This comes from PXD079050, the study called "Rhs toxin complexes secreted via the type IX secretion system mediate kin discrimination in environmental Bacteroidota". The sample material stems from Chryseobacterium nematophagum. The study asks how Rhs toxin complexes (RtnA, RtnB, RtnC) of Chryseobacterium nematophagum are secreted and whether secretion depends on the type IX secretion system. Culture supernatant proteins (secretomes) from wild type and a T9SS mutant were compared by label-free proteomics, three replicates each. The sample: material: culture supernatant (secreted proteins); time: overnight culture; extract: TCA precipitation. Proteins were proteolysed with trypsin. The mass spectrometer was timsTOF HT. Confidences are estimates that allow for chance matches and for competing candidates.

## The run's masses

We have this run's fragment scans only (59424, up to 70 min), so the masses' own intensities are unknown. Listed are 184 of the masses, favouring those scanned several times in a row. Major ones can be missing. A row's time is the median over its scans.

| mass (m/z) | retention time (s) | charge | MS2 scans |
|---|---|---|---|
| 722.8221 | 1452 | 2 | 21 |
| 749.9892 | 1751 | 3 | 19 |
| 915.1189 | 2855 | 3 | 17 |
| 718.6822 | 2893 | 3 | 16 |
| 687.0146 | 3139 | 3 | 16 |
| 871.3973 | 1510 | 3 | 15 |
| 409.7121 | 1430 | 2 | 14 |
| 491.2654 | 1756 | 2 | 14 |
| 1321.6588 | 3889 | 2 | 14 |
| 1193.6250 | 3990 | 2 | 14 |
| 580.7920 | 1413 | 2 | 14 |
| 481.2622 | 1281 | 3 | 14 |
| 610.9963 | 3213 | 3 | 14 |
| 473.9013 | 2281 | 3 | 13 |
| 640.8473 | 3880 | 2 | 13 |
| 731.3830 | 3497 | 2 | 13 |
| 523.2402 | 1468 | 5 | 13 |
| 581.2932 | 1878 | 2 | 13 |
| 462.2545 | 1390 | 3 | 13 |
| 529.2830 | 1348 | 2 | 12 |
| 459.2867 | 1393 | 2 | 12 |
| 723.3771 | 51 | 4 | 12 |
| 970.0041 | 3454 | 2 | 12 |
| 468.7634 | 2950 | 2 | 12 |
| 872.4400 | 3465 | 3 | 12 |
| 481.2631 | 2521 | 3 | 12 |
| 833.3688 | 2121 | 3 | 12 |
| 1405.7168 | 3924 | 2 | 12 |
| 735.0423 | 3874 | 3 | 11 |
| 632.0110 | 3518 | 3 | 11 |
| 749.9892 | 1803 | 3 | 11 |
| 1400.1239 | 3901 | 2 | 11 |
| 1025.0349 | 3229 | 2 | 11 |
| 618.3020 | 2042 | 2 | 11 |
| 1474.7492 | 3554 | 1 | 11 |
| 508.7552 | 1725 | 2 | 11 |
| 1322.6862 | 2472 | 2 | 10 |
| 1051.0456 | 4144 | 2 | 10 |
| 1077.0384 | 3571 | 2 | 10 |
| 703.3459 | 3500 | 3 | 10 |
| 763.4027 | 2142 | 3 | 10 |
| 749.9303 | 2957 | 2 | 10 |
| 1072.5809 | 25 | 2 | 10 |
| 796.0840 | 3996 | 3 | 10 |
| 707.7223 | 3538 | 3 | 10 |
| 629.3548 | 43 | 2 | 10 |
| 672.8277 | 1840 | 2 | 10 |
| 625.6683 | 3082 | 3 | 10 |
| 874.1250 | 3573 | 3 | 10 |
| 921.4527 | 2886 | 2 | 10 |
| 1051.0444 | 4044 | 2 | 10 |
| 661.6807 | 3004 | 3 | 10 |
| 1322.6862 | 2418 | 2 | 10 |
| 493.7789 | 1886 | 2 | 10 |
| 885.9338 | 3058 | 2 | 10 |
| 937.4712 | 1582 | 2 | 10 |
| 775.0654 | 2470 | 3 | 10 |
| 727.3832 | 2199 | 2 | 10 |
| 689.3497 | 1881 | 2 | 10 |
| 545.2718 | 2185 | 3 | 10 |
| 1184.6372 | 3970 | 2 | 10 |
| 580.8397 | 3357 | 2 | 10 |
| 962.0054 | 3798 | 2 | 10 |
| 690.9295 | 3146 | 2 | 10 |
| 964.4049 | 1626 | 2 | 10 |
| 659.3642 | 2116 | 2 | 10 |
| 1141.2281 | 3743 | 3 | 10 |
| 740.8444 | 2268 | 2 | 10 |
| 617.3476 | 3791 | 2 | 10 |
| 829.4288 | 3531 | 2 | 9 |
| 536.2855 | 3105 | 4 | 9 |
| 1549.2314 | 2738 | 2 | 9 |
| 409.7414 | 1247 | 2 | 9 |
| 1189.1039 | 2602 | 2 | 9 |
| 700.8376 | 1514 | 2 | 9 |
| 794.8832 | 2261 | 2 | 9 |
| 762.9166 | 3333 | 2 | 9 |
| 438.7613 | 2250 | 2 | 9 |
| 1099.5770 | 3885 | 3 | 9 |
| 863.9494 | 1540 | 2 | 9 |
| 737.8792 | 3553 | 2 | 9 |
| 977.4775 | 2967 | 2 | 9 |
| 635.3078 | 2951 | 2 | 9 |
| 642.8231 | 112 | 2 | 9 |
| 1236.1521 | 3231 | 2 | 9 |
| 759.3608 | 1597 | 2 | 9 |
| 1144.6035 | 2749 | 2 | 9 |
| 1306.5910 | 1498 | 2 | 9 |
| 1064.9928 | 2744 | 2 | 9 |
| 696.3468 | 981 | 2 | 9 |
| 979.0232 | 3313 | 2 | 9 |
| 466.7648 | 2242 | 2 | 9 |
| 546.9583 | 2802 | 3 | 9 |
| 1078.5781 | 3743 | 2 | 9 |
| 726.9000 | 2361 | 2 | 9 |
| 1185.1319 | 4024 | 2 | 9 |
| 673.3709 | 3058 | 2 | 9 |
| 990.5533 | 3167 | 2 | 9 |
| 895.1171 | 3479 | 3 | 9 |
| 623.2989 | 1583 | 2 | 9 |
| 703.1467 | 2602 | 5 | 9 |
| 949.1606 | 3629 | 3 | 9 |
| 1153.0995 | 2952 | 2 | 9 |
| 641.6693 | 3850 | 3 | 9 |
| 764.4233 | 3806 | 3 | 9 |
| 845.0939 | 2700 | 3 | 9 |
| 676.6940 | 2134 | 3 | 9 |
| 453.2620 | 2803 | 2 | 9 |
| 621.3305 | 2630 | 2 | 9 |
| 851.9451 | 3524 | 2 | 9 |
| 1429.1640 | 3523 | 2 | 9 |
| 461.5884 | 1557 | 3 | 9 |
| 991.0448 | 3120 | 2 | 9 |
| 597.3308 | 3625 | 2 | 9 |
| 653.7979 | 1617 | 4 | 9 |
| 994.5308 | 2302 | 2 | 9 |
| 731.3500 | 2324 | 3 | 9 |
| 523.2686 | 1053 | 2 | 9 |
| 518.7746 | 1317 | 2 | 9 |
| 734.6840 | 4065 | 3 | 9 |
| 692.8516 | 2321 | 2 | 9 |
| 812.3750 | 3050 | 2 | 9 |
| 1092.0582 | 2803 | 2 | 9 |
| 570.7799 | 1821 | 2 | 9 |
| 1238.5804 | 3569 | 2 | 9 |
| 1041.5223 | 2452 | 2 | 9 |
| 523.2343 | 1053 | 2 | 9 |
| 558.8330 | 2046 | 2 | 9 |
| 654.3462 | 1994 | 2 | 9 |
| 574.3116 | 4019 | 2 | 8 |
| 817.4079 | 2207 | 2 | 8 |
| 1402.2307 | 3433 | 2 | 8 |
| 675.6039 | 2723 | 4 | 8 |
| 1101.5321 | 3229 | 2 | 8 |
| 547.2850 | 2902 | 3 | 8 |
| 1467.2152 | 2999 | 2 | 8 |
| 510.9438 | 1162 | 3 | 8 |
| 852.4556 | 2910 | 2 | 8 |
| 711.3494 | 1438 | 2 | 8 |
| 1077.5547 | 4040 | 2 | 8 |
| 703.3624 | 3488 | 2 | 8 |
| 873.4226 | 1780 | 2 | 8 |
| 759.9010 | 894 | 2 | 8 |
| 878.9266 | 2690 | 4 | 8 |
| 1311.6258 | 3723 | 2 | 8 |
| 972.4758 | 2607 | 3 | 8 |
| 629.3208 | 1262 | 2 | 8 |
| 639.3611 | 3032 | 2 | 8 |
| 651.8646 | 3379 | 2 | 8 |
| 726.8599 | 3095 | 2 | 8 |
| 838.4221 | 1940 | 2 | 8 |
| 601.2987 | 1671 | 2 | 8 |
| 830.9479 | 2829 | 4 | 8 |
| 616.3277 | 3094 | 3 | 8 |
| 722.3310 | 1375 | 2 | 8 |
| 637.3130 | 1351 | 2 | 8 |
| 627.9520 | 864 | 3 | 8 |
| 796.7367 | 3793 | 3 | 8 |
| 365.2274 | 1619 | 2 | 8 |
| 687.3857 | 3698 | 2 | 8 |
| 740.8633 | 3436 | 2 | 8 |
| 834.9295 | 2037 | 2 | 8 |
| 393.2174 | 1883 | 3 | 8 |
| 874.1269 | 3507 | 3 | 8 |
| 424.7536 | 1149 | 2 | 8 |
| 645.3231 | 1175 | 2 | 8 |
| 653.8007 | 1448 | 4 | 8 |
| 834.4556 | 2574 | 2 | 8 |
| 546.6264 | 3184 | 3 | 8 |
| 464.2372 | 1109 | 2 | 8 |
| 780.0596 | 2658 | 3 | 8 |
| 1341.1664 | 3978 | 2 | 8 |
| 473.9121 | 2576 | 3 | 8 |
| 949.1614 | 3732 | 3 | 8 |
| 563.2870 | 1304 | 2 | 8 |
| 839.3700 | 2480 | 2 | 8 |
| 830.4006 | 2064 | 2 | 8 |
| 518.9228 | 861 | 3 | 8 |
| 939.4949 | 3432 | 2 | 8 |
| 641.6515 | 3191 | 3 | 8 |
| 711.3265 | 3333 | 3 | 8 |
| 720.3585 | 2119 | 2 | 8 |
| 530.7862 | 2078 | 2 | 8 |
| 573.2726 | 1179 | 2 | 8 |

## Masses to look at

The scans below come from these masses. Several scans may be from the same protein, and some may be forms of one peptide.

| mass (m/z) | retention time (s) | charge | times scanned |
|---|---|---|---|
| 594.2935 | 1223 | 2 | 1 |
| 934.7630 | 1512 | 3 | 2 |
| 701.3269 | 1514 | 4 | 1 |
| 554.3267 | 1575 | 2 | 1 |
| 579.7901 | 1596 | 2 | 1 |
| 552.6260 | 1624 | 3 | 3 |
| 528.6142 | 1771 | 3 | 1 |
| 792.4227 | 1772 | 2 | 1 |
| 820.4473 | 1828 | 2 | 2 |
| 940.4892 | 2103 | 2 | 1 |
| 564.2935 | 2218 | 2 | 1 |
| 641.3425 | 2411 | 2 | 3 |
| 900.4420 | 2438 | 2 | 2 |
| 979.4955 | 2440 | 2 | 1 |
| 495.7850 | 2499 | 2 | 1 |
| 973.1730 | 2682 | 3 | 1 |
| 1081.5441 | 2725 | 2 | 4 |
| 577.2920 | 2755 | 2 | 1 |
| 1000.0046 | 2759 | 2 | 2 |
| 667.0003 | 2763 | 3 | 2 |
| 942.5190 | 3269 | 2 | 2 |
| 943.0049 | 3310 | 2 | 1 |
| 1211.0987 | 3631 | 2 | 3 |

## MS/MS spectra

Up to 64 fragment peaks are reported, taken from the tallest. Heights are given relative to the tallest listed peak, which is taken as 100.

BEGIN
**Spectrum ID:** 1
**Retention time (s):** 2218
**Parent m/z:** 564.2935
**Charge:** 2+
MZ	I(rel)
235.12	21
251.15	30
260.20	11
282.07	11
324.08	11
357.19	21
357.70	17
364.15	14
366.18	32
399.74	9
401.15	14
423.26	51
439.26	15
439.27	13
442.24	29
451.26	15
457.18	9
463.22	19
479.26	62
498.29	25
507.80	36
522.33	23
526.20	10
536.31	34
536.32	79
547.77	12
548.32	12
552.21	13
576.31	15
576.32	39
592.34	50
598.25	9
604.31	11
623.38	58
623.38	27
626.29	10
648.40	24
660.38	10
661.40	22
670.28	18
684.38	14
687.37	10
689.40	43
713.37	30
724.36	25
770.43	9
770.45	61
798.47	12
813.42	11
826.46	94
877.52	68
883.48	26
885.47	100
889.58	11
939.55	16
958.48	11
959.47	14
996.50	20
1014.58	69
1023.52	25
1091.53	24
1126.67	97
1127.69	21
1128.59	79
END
Match: NQDFTVYIK
Confidence: near certain, 99%
From: Aminopeptidase N (D1632_07385, A0A3M7LBM9)
Assigned peaks: 260.20 y2; 423.26 y3; 522.33 y4; 623.38 y5; 770.45 y6; 885.47 y7; 996.50 y8-NH3

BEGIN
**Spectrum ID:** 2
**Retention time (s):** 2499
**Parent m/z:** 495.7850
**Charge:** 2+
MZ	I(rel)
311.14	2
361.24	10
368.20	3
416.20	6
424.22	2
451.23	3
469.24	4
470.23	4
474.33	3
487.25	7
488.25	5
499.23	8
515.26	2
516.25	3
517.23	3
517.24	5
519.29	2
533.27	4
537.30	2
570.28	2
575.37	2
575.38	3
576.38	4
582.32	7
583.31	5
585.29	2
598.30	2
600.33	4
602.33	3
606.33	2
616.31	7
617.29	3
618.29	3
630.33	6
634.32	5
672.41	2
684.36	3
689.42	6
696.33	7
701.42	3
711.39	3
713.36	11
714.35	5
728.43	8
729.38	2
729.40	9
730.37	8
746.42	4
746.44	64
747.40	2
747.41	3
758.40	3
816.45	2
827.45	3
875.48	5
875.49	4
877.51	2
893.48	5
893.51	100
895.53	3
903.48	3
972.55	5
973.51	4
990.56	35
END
Match: PFGNTLTLK
Confidence: near certain, 99%
From: Alkaline phosphatase family protein (D1632_07150, A0A3M7LBP6)
Assigned peaks: 361.24 y3; 474.33 y4; 575.37 y5; 689.42 y6; 746.44 y7; 893.51 y8; 416.20 b4; 517.24 b5; 630.33 b6; 728.43 y7-H2O; 729.40 y7-NH3; 875.49 y8-H2O; 499.23 b5-H2O; 713.36 b7-H2O; 714.35 b7-NH3; 990.56 parent

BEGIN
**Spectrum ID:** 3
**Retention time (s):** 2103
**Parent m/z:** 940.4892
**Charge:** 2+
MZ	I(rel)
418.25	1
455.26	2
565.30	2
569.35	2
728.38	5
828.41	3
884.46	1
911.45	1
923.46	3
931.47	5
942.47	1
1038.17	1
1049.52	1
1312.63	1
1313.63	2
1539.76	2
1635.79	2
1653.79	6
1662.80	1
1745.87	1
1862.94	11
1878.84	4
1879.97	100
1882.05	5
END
Match: LINNIDNNQIYFDRK
Confidence: near certain, 99%
From: Alkaline phosphatase family protein (D1632_07150, A0A3M7LBP6)
Assigned peaks: 418.25 y3; 565.30 y4; 728.38 y5; 1312.63 y10; 1539.76 y12; 1653.79 y13; 455.26 b4; 911.45 b8; 1635.79 y13-H2O; 931.47 parent-H2O(2+); 1879.97 parent

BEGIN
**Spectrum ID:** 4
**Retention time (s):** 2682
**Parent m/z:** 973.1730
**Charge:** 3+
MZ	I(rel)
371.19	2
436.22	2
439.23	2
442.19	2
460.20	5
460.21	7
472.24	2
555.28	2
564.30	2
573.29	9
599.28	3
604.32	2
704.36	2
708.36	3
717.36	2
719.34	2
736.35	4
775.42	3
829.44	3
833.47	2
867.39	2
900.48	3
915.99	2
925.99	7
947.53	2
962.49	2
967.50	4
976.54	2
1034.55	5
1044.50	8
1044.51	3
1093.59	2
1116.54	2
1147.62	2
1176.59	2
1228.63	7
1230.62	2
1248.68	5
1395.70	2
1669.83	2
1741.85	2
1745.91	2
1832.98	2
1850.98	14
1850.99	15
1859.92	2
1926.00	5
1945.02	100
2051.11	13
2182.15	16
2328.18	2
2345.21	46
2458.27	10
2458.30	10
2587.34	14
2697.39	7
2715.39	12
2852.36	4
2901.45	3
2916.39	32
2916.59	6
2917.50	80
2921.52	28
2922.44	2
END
Match: TTQEIYMTVPDKYVTLSNGVLKDSSK
Confidence: near certain, 99%
From: Aminopeptidase N (D1632_07385, A0A3M7LBM9)
Assigned peaks: 564.30 y5; 833.47 y8; 947.53 y9; 1034.55 y10; 1147.62 y11; 1248.68 y12; 1850.98 y17; 925.99 y17(2+); 2051.11 y19; 2182.15 y20; 2345.21 y21; 2458.30 y22; 2587.34 y23; 2715.39 y24; 460.21 b4; 573.29 b5; 736.35 b6; 867.39 b7; 1669.83 b14; 1832.98 y17-H2O; 2328.18 y21-NH3; 2697.39 y24-H2O; 442.19 b4-H2O; 555.28 b5-H2O; 708.36 a6; 967.50 parent-NH3(3+); 2917.50 parent; 371.19 int(QEI); 472.24 int(TQEI); 704.36 int(PDKYVT)

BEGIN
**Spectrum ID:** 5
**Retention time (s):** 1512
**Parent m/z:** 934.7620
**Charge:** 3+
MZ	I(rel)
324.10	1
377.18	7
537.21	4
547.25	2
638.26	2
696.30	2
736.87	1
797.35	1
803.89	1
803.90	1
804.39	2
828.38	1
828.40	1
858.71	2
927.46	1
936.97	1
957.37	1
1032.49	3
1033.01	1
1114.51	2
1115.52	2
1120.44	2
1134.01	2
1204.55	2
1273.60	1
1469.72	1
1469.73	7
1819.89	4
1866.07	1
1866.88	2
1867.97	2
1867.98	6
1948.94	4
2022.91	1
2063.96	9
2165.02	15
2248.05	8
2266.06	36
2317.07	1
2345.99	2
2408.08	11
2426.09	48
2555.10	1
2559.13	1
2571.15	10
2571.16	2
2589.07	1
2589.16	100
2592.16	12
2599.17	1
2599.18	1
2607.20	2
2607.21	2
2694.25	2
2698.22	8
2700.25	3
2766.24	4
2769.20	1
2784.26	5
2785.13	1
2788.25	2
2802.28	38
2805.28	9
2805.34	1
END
Match: NVYC(+57.02)TTDENVHPVGTTSVESGSHSPK
Confidence: near certain, 99%
From: Alkaline phosphatase family protein (D1632_07150, A0A3M7LBP6)
Assigned peaks: 828.38 y8; 927.46 y9; 1273.60 y13; 1469.73 y15; 803.90 y16(2+); 1819.89 y18; 1948.94 y19; 2063.96 y20; 1032.49 y20(2+); 2165.02 y21; 2266.06 y22; 2426.09 y23; 2589.16 y24; 377.18 b3; 537.21 b4; 638.26 b5; 2559.13 b24; 2248.05 y22-H2O; 2408.08 y23-H2O; 1204.55 y23-H2O(2+); 2571.15 y24-H2O; 2802.28 parent; 324.10 int(YC(+57.02))

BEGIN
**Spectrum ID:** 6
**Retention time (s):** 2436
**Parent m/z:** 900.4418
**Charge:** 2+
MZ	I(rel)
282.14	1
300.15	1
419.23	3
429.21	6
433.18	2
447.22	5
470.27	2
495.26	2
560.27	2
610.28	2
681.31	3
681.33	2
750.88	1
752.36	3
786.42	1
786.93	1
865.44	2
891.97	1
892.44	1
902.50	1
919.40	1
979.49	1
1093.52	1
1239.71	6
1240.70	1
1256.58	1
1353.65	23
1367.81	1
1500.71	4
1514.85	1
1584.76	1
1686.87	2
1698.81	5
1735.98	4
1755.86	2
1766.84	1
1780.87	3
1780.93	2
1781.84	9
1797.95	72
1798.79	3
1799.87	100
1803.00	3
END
Match: TPTFPYNNLAADYNAK
Confidence: near certain, 99%
From: Alkaline phosphatase family protein (D1632_07150, A0A3M7LBP6)
Assigned peaks: 495.26 y4; 610.28 y5; 681.31 y6; 752.36 y7; 865.44 y8; 979.49 y9; 1093.52 y10; 1256.58 y11; 1353.65 y12; 1500.71 y13; 1698.81 y15; 300.15 b3; 447.22 b4; 1584.76 y14-NH3; 282.14 b3-H2O; 429.21 b4-H2O; 419.23 a4; 1799.87 parent

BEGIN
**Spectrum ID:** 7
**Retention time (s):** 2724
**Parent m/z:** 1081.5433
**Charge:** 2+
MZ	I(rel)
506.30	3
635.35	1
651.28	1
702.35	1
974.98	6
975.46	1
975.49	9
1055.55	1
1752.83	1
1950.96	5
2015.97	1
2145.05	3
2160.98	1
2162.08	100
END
Match: NVPVEYYIEKEYEPYVK
Confidence: very likely, 90%
From: Aminopeptidase N (D1632_07385, A0A3M7LBM9)
Assigned peaks: 506.30 y4; 635.35 y5; 1055.55 y8; 1752.83 y13; 974.98 y15(2+); 702.35 b6; 2015.97 b16; 2162.08 parent; 975.49 y15(2+) iso1

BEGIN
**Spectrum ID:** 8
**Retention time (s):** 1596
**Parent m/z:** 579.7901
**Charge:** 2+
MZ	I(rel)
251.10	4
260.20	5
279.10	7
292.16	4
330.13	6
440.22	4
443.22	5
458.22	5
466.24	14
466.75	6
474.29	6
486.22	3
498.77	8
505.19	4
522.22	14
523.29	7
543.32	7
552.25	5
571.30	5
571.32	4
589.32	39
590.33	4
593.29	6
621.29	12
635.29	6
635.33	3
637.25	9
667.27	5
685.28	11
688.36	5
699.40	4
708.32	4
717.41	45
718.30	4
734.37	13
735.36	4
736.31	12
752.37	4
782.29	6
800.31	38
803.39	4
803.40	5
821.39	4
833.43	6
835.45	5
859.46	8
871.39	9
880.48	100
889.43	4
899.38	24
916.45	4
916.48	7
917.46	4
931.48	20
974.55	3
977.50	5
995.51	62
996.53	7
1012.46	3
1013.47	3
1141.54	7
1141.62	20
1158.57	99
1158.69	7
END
Match: YDYKDDVLK
Confidence: near certain, 99%
From: Aminopeptidase N (D1632_07385, A0A3M7LBM9)
Assigned peaks: 260.20 y2; 474.29 y4; 589.32 y5; 717.41 y6; 880.48 y7; 995.51 y8; 279.10 b2; 685.28 b5; 800.31 b6; 899.38 b7; 1012.46 b8; 699.40 y6-H2O; 977.50 y8-H2O; 667.27 b5-H2O; 251.10 a2; 1158.57 parent; 292.16 int(YK); 330.13 int(DDV); 443.22 int(DDVL); 458.22 int(KDDV); 522.22 int(DYKD); 1013.47 b8 iso1

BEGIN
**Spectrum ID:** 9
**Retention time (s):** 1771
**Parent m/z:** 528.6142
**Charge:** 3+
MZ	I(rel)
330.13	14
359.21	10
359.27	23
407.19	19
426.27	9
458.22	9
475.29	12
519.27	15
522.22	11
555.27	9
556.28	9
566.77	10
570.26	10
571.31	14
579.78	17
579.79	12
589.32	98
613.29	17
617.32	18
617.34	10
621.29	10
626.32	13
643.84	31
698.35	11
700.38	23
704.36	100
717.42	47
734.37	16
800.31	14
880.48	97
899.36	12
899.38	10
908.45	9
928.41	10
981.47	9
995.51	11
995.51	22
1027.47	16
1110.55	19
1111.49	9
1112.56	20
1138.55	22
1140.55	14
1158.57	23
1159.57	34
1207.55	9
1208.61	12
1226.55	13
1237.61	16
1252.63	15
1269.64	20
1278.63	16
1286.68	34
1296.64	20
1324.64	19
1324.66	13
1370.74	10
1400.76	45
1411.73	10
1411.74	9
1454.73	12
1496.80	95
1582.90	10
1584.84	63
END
Against scan 8, the neutral mass is about 425.26 Da heavier. The peaks in common include that scan's y5, y6, y7 and y8. Shifted by that mass: scan 8's b2 to 704.36 (b6 here), b5 to 1110.55 (b9 here), b7 to 1324.64 (b11 here).
Match: SPLKYDYKDDVLK
Confidence: near certain, 99%
From: Aminopeptidase N (D1632_07385, A0A3M7LBM9)
Assigned peaks: 359.27 y3; 589.32 y5; 717.42 y6; 359.21 y6(2+); 880.48 y7; 995.51 y8; 1158.57 y9; 579.78 y9(2+); 643.84 y10(2+); 700.38 y11(2+); 1496.80 y12; 426.27 b4; 704.36 b6; 995.51 b8; 1110.55 b9; 613.29 b10(2+); 1324.64 b11; 571.31 y5-H2O; 1140.55 y9-H2O; 1269.64 y10-NH3; 1296.64 a11; 407.19 int(KYD); 522.22 int(DYKD); 570.26 int(KYDY); 1159.57 y9 iso1

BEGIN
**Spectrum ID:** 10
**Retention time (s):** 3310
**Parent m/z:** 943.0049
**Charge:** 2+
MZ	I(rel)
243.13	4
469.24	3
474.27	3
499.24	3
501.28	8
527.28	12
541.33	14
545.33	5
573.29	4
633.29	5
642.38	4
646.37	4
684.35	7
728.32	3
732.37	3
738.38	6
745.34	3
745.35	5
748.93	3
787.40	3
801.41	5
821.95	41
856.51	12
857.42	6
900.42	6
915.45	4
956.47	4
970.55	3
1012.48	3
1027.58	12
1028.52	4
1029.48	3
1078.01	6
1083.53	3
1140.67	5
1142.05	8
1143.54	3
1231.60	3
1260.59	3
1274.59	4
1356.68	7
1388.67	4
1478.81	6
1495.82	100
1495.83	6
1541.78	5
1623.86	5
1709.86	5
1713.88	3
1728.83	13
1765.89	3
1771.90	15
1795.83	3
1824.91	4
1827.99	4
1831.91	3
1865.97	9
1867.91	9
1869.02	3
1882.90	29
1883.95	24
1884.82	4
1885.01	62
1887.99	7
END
Match: IQ(+0.98)FPSGNIGNPITEVIGK
Confidence: near certain, 98%
From: Alkaline phosphatase family protein (D1632_07150, A0A3M7LBP6)
Assigned peaks: 545.33 y5; 646.37 y6; 856.51 y8; 970.55 y9; 1027.58 y10; 1140.67 y11; 1495.82 y15; 821.95 y16(2+); 1771.90 y17; 243.13 b2; 745.35 b7; 915.45 b9; 1029.48 b10; 1478.81 y15-NH3; 469.24 b4-H2O; 728.32 b7-NH3; 1012.48 b10-NH3; 1885.01 parent

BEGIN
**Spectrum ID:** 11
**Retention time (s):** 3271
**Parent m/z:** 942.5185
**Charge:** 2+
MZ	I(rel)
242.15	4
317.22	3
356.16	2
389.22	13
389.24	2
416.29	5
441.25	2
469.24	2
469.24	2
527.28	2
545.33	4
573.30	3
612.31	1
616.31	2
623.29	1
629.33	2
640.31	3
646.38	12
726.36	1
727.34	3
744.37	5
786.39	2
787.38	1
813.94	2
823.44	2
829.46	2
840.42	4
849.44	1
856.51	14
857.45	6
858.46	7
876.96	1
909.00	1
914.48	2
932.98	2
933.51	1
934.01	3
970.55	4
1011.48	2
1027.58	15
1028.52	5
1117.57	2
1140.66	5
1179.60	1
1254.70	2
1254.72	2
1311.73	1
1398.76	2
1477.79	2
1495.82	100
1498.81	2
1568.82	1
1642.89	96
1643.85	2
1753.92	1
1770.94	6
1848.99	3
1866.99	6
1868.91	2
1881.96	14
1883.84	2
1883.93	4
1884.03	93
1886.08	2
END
Relative to scan 10, this peptide measures about 0.97 Da lighter. The peaks in common include scan 10's y5, y6, y8, y9, y10, y11 and y15. Moved by the same mass: that scan's b7 to 744.37, b9 to 914.48, b10 to 1028.52, y17 to 1770.94.
Match: IQFPSGNIGNPITEVIGK
Confidence: near certain, 99%
From: Alkaline phosphatase family protein (D1632_07150, A0A3M7LBP6)
Assigned peaks: 317.22 y3; 416.29 y4; 545.33 y5; 646.38 y6; 856.51 y8; 970.55 y9; 1027.58 y10; 1140.66 y11; 1254.70 y12; 1311.73 y13; 1398.76 y14; 1495.82 y15; 1642.89 y16; 1770.94 y17; 242.15 b2; 389.22 b3; 573.30 b5; 744.37 b7; 857.45 b8; 914.48 b9; 1028.52 b10; 1477.79 y15-H2O; 1753.92 y17-NH3; 876.96 y17-H2O(2+); 469.24 b4-NH3; 612.31 b6-H2O; 726.36 b7-H2O; 727.34 b7-NH3; 840.42 b8-NH3; 1011.48 b10-NH3; 829.46 a8; 933.51 parent-H2O(2+); 934.01 parent-NH3(2+); 1884.03 parent; 356.16 int(PSGN); 858.46 b8 iso1

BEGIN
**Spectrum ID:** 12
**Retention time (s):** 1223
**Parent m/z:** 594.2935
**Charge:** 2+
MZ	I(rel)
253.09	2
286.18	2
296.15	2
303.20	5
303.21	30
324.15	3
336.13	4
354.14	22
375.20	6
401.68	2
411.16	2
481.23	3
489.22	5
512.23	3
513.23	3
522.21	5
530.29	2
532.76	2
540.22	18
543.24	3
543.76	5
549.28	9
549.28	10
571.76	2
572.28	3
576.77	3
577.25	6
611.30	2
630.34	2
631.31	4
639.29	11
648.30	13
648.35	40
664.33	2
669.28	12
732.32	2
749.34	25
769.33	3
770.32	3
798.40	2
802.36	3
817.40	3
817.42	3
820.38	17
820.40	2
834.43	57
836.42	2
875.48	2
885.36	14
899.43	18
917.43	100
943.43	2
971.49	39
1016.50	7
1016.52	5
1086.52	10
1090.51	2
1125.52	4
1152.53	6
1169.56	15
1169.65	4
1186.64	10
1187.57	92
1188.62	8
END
Match: TDHWVMDKR
Confidence: very likely, 90%
From: Aminopeptidase N (D1632_07385, A0A3M7LBM9)
Assigned peaks: 303.21 y2; 549.28 y4; 648.35 y5; 834.43 y6; 971.49 y7; 1086.52 y8; 543.76 y8(2+); 354.14 b3; 540.22 b4; 639.29 b5; 885.36 b7; 286.18 y2-NH3; 630.34 y5-H2O; 817.40 y6-NH3; 336.13 b3-H2O; 522.21 b4-H2O; 512.23 a4; 611.30 a5; 1187.57 parent
Probably mixed in: ATVPATASDAER, 2+, precursor 594.80. Ions: 648.30 y6; 749.34 y7; 820.38 y8; 917.43 y9; 1016.50 y10

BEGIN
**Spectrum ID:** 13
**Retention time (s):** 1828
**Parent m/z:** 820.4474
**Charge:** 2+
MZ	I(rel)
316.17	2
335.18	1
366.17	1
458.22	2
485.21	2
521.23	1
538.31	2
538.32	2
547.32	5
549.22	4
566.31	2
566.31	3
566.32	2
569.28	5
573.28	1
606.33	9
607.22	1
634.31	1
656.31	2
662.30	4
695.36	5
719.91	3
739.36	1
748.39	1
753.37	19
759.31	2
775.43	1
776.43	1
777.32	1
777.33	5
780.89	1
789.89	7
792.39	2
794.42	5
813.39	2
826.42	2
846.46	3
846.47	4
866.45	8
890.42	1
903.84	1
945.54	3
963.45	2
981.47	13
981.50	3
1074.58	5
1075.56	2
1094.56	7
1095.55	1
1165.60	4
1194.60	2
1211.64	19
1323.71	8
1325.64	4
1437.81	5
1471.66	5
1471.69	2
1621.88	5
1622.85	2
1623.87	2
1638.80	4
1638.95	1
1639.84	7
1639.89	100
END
Match: AMLIHEVALDTNGKK
Confidence: near certain, 99%
From: Aminopeptidase N (D1632_07385, A0A3M7LBM9)
Assigned peaks: 547.32 y5; 775.43 y7; 846.47 y8; 945.54 y9; 1074.58 y10; 1211.64 y11; 606.33 y11(2+); 1437.81 y13; 316.17 b3; 566.31 b5; 695.36 b6; 794.42 b7; 1194.60 b11; 776.43 b7-H2O; 1075.56 b10-H2O; 538.32 a5; 1639.89 parent; 366.17 int(HEV)

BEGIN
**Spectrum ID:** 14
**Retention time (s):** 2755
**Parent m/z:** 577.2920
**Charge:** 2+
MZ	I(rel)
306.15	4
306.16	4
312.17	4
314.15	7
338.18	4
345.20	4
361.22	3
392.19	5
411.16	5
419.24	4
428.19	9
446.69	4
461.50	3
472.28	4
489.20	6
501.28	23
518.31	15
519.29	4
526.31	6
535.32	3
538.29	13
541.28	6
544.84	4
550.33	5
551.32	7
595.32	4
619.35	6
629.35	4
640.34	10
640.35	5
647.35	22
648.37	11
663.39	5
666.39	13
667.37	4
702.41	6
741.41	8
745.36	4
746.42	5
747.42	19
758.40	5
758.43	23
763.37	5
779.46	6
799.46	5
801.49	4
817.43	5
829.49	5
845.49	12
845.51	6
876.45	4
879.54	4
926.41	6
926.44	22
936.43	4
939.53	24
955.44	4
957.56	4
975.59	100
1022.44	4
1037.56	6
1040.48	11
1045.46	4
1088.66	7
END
Match: LNYDFPWAK
Confidence: very likely, 90%
From: Aminopeptidase N (D1632_07385, A0A3M7LBM9)
Assigned peaks: 501.28 y4; 763.37 y6; 926.44 y7; 1040.48 y8; 936.43 b7; 489.20 b4-NH3

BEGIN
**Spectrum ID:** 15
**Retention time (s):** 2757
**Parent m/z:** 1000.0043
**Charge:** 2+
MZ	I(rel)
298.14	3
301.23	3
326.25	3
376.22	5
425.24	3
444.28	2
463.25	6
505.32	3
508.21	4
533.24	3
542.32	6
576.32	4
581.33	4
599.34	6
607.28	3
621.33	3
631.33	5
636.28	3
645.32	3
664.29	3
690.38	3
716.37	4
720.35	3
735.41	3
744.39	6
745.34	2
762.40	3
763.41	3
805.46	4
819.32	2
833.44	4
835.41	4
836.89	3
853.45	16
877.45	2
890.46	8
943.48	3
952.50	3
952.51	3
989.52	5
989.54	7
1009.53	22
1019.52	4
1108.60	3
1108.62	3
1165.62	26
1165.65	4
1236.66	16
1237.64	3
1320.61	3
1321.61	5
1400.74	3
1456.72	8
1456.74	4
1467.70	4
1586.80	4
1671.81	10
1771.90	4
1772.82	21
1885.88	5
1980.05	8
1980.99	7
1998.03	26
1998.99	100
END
Match: ILTGFFGEDMEKEINQK
Confidence: very likely, 90%
From: Alkaline phosphatase family protein (D1632_07150, A0A3M7LBP6)
Assigned peaks: 631.33 y5; 1019.52 y8; 1320.61 y11; 1467.70 y12; 1772.82 y15; 1885.88 y16; 1998.99 parent
Probably mixed in: LLVSEGYAGVGVYNLSTGAK, 2+, precursor 999.53. Ions: 376.22 y4; 463.25 y5; 542.32 b5; 599.34 b6; 690.38 y7; 833.44 b8; 853.45 y8; 890.46 b9; 952.51 y9; 1009.53 y10; 1108.60 y11; 1165.62 y12; 1236.66 y13; 1456.74 y15; 1771.90 y18

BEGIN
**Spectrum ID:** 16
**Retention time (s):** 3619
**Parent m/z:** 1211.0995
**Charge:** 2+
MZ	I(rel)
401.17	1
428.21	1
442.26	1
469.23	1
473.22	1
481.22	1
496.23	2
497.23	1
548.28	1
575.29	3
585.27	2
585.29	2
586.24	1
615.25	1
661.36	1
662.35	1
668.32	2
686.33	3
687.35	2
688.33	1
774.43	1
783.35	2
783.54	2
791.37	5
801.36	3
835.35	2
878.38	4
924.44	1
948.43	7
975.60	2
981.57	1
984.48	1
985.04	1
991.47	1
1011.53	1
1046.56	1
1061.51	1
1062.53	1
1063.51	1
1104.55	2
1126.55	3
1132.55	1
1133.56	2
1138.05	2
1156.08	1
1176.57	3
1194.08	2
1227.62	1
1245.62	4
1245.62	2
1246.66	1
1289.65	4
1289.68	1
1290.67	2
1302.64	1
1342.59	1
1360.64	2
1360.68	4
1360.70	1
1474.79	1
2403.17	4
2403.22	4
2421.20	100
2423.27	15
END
Match: LGDDAITDFLAINLASTDYAGHK
Confidence: near certain, 99%
From: Alkaline phosphatase family protein (D1632_07150, A0A3M7LBP6)
Assigned peaks: 575.29 y5; 791.37 y7; 1062.53 y10; 1176.57 y11; 1289.65 y12; 1360.68 y13; 401.17 b4; 585.29 b6; 686.33 b7; 801.36 b8; 948.43 b9; 1061.51 b10; 1132.55 b11; 1245.62 b12; 1138.05 b22(2+); 668.32 b7-H2O; 783.35 b8-H2O; 1227.62 b12-H2O; 1104.55 a11; 2421.20 parent; 1133.56 b11 iso1

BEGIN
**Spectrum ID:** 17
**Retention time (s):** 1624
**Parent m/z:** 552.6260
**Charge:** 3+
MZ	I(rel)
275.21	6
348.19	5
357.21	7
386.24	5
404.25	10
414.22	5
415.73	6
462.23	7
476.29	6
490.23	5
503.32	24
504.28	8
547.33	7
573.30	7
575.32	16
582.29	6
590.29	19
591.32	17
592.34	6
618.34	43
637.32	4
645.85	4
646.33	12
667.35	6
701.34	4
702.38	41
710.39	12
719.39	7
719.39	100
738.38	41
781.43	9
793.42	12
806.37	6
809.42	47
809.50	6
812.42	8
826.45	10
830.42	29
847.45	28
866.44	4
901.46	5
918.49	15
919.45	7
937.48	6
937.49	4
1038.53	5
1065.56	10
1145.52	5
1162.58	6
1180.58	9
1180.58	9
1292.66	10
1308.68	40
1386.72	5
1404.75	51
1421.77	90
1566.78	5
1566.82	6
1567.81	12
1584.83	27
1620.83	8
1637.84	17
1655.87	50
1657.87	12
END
Match: NYLFLPFRDATNGK
Confidence: toss-up, 60%
Assigned peaks: no assignments

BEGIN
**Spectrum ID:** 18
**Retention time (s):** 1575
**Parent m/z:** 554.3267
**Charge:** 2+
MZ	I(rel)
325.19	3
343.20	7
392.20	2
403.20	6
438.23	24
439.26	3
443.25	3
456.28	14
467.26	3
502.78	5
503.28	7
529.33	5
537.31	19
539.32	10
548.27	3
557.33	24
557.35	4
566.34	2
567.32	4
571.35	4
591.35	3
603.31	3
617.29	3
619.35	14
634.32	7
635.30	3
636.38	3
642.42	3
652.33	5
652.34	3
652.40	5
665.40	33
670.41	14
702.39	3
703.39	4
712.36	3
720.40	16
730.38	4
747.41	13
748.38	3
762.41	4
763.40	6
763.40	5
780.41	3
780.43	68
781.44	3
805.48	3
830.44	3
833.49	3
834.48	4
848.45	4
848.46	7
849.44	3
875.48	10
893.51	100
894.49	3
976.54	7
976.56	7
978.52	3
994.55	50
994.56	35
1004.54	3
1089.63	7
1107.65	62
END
Match: ITLDKVYQK
Confidence: near certain, 99%
From: Aminopeptidase N (D1632_07385, A0A3M7LBM9)
Assigned peaks: 438.23 y3; 537.31 y4; 665.40 y5; 780.43 y6; 893.51 y7; 994.56 y8; 443.25 b4; 571.35 b5; 670.41 b6; 762.41 y6-H2O; 763.40 y6-NH3; 652.40 b6-H2O; 642.42 a6; 1107.65 parent; 343.20 int(DKV); 456.28 int(LDKV)

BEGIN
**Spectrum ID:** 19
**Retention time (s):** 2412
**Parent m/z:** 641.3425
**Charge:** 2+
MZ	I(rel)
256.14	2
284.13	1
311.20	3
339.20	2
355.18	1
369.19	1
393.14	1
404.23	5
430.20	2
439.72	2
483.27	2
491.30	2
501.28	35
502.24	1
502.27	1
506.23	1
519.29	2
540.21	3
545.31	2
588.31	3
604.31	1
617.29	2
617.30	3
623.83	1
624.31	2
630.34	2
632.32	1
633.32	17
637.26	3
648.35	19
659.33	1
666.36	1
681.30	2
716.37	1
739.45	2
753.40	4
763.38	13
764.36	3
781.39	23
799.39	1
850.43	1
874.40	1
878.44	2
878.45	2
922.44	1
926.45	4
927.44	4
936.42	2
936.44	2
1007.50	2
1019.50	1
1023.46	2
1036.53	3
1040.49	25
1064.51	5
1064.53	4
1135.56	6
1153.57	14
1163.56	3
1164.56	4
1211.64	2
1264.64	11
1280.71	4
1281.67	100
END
Against scan 14, the neutral mass is about 128.10 Da heavier. Recurring here: that scan's y4, y6, y7 and y8. Shifted by that mass: that scan's b7 to 1064.51 (b8 here).
Match: KLNYDFPWAK
Confidence: near certain, 99%
From: Aminopeptidase N (D1632_07385, A0A3M7LBM9)
Assigned peaks: 404.23 y3; 501.28 y4; 648.35 y5; 763.38 y6; 926.45 y7; 1040.49 y8; 1153.57 y9; 519.29 b4; 781.39 b6; 878.44 b7; 439.72 b7(2+); 1064.51 b8; 1135.56 b9; 483.27 y4-H2O; 1023.46 y8-NH3; 339.20 b3-NH3; 502.27 b4-NH3; 617.30 b5-NH3; 764.36 b6-NH3; 491.30 a4; 753.40 a6; 1036.53 a8; 632.32 parent-H2O(2+); 1281.67 parent; 393.14 int(NYD); 506.23 int(LNYD); 540.21 int(NYDF)

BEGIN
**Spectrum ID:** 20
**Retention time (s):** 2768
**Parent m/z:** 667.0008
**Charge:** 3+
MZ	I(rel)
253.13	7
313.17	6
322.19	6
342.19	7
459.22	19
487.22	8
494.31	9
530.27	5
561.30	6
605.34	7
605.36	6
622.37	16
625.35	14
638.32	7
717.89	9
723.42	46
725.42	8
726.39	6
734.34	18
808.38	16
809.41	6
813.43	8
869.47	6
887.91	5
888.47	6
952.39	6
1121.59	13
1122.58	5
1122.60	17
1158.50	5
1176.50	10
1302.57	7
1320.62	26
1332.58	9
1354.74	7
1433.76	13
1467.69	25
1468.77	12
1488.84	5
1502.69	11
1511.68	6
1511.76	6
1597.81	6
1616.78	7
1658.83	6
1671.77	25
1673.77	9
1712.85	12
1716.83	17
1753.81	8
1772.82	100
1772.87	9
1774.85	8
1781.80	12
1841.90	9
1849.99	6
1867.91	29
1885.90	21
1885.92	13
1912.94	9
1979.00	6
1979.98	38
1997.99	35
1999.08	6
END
The same neutral mass as scan 15, in a different charge state and at about the same time. The peaks in common include scan 15's y11, y12, y15 and y16.
Match: ILTGFFGEDMEKEINQK
Confidence: very likely, 90%
From: Alkaline phosphatase family protein (D1632_07150, A0A3M7LBP6)
Assigned peaks: 888.47 y7; 1320.62 y11; 1467.69 y12; 734.34 y12(2+); 1671.77 y14; 1772.82 y15; 1885.90 y16; 1867.91 y16-H2O

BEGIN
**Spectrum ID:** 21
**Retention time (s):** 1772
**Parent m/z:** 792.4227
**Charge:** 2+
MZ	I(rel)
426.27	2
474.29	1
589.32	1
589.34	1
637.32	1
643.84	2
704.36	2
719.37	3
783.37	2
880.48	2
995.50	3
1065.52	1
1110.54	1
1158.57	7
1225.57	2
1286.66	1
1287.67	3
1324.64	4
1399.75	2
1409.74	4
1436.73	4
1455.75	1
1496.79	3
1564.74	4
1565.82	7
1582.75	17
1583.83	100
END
The same neutral mass as scan 9, at another charge and at about the same time. Shared peaks include that scan's b6, b9, b11, y5, y7, y9, y10(2+) and y12.
Match: SPLKYDYKDDVLK
Confidence: near certain, 99%
From: Aminopeptidase N (D1632_07385, A0A3M7LBM9)
Assigned peaks: 474.29 y4; 589.32 y5; 880.48 y7; 1158.57 y9; 1286.66 y10; 643.84 y10(2+); 1399.75 y11; 1496.79 y12; 426.27 b4; 589.34 b5; 704.36 b6; 1110.54 b9; 1225.57 b10; 1324.64 b11; 719.37 b12(2+); 1583.83 parent

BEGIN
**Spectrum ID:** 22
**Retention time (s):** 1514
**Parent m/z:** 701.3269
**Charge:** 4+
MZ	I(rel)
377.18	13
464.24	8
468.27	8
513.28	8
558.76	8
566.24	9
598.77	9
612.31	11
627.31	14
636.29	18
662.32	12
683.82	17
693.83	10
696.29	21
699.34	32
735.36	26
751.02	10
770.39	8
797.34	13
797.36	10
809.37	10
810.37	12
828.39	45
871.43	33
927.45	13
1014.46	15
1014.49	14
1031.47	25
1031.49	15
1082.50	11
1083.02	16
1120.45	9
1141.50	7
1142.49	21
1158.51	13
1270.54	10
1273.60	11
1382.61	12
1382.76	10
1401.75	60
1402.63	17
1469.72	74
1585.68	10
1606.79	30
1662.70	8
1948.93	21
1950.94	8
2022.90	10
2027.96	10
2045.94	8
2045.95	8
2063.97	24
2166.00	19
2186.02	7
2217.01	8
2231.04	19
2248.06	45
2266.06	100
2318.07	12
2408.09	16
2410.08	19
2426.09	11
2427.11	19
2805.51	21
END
Same neutral mass as scan 5, in a different charge state and at about the same time. Recurring here: that scan's y8, y9, y13, y15, y19, y20, y22 and y23.
Match: NVYC(+57.02)TTDENVHPVGTTSVESGSHSPK
Confidence: near certain, 99%
From: Alkaline phosphatase family protein (D1632_07150, A0A3M7LBP6)
Assigned peaks: 468.27 y4; 612.31 y6; 699.34 y7; 828.39 y8; 927.45 y9; 464.24 y9(2+); 1014.49 y10; 1273.60 y13; 1469.72 y15; 735.36 y15(2+); 1606.79 y16; 1948.93 y19; 2063.97 y20; 1083.02 y21(2+); 2266.06 y22; 2426.09 y23; 809.37 y23(3+); 377.18 b3; 810.37 y8-H2O; 2045.95 y20-H2O; 2248.06 y22-H2O; 2408.09 y23-H2O

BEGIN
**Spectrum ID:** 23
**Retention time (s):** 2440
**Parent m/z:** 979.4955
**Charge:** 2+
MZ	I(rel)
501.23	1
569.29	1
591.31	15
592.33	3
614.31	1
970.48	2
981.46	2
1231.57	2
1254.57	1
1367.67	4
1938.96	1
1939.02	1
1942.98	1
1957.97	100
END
Match: SGDIQLISHDGMLPPYSK
Confidence: very likely, 90%
From: Alkaline phosphatase family protein (D1632_07150, A0A3M7LBP6)
Assigned peaks: 591.31 y5; 1231.57 y11; 501.23 b5; 614.31 b6; 1254.57 b12; 1367.67 b13; 970.48 parent-H2O(2+); 1957.97 parent

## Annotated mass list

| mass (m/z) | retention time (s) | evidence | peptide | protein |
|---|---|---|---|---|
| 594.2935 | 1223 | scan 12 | TDHWVMDKR | Aminopeptidase N (A0A3M7LBM9) |
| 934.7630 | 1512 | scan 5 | NVYC(+57.02)TTDENVHPVGTTSVESGSHSPK | Alkaline phosphatase family protein (A0A3M7LBP6) |
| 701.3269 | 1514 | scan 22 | NVYC(+57.02)TTDENVHPVGTTSVESGSHSPK | Alkaline phosphatase family protein (A0A3M7LBP6) |
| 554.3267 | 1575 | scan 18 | ITLDKVYQK | Aminopeptidase N (A0A3M7LBM9) |
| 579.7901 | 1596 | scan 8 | YDYKDDVLK | Aminopeptidase N (A0A3M7LBM9) |
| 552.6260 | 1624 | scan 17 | NYLFLPFRDATNGK (uncertain) | - |
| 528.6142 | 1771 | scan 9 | SPLKYDYKDDVLK | Aminopeptidase N (A0A3M7LBM9) |
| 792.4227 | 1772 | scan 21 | SPLKYDYKDDVLK | Aminopeptidase N (A0A3M7LBM9) |
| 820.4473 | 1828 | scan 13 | AMLIHEVALDTNGKK | Aminopeptidase N (A0A3M7LBM9) |
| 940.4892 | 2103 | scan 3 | LINNIDNNQIYFDRK | Alkaline phosphatase family protein (A0A3M7LBP6) |
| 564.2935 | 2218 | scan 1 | NQDFTVYIK | Aminopeptidase N (A0A3M7LBM9) |
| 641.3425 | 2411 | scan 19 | KLNYDFPWAK | Aminopeptidase N (A0A3M7LBM9) |
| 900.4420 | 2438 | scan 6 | TPTFPYNNLAADYNAK | Alkaline phosphatase family protein (A0A3M7LBP6) |
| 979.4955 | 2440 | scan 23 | SGDIQLISHDGMLPPYSK | Alkaline phosphatase family protein (A0A3M7LBP6) |
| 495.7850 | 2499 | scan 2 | PFGNTLTLK | Alkaline phosphatase family protein (A0A3M7LBP6) |
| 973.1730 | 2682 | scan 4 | TTQEIYMTVPDKYVTLSNGVLKDSSK | Aminopeptidase N (A0A3M7LBM9) |
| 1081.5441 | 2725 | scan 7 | NVPVEYYIEKEYEPYVK | Aminopeptidase N (A0A3M7LBM9) |
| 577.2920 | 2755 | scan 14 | LNYDFPWAK | Aminopeptidase N (A0A3M7LBM9) |
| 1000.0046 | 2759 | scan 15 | ILTGFFGEDMEKEINQK | Alkaline phosphatase family protein (A0A3M7LBP6) |
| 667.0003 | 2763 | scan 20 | ILTGFFGEDMEKEINQK | Alkaline phosphatase family protein (A0A3M7LBP6) |
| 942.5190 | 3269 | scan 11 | IQFPSGNIGNPITEVIGK | Alkaline phosphatase family protein (A0A3M7LBP6) |
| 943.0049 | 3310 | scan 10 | IQ(+0.98)FPSGNIGNPITEVIGK | Alkaline phosphatase family protein (A0A3M7LBP6) |
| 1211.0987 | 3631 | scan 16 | LGDDAITDFLAINLASTDYAGHK | Alkaline phosphatase family protein (A0A3M7LBP6) |

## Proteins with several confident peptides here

- Scans 1, 4, 7, 8, 9, 12, 13, 14, 18, 19 and 21: 10 peptides of Aminopeptidase N (D1632_07385, A0A3M7LBM9). These scans cover residues 82-127, 188-213, 220-228, 250-266 and 282-291 of its 836 residues.
- Scans 2, 3, 5, 6, 10, 11, 15, 16, 20, 22 and 23: 8 peptides of Alkaline phosphatase family protein (D1632_07150, A0A3M7LBP6). These scans cover residues 112-137, 248-263, 271-279, 290-312, 369-385, 395-409, 466-483 and 531-548 of its 548 residues.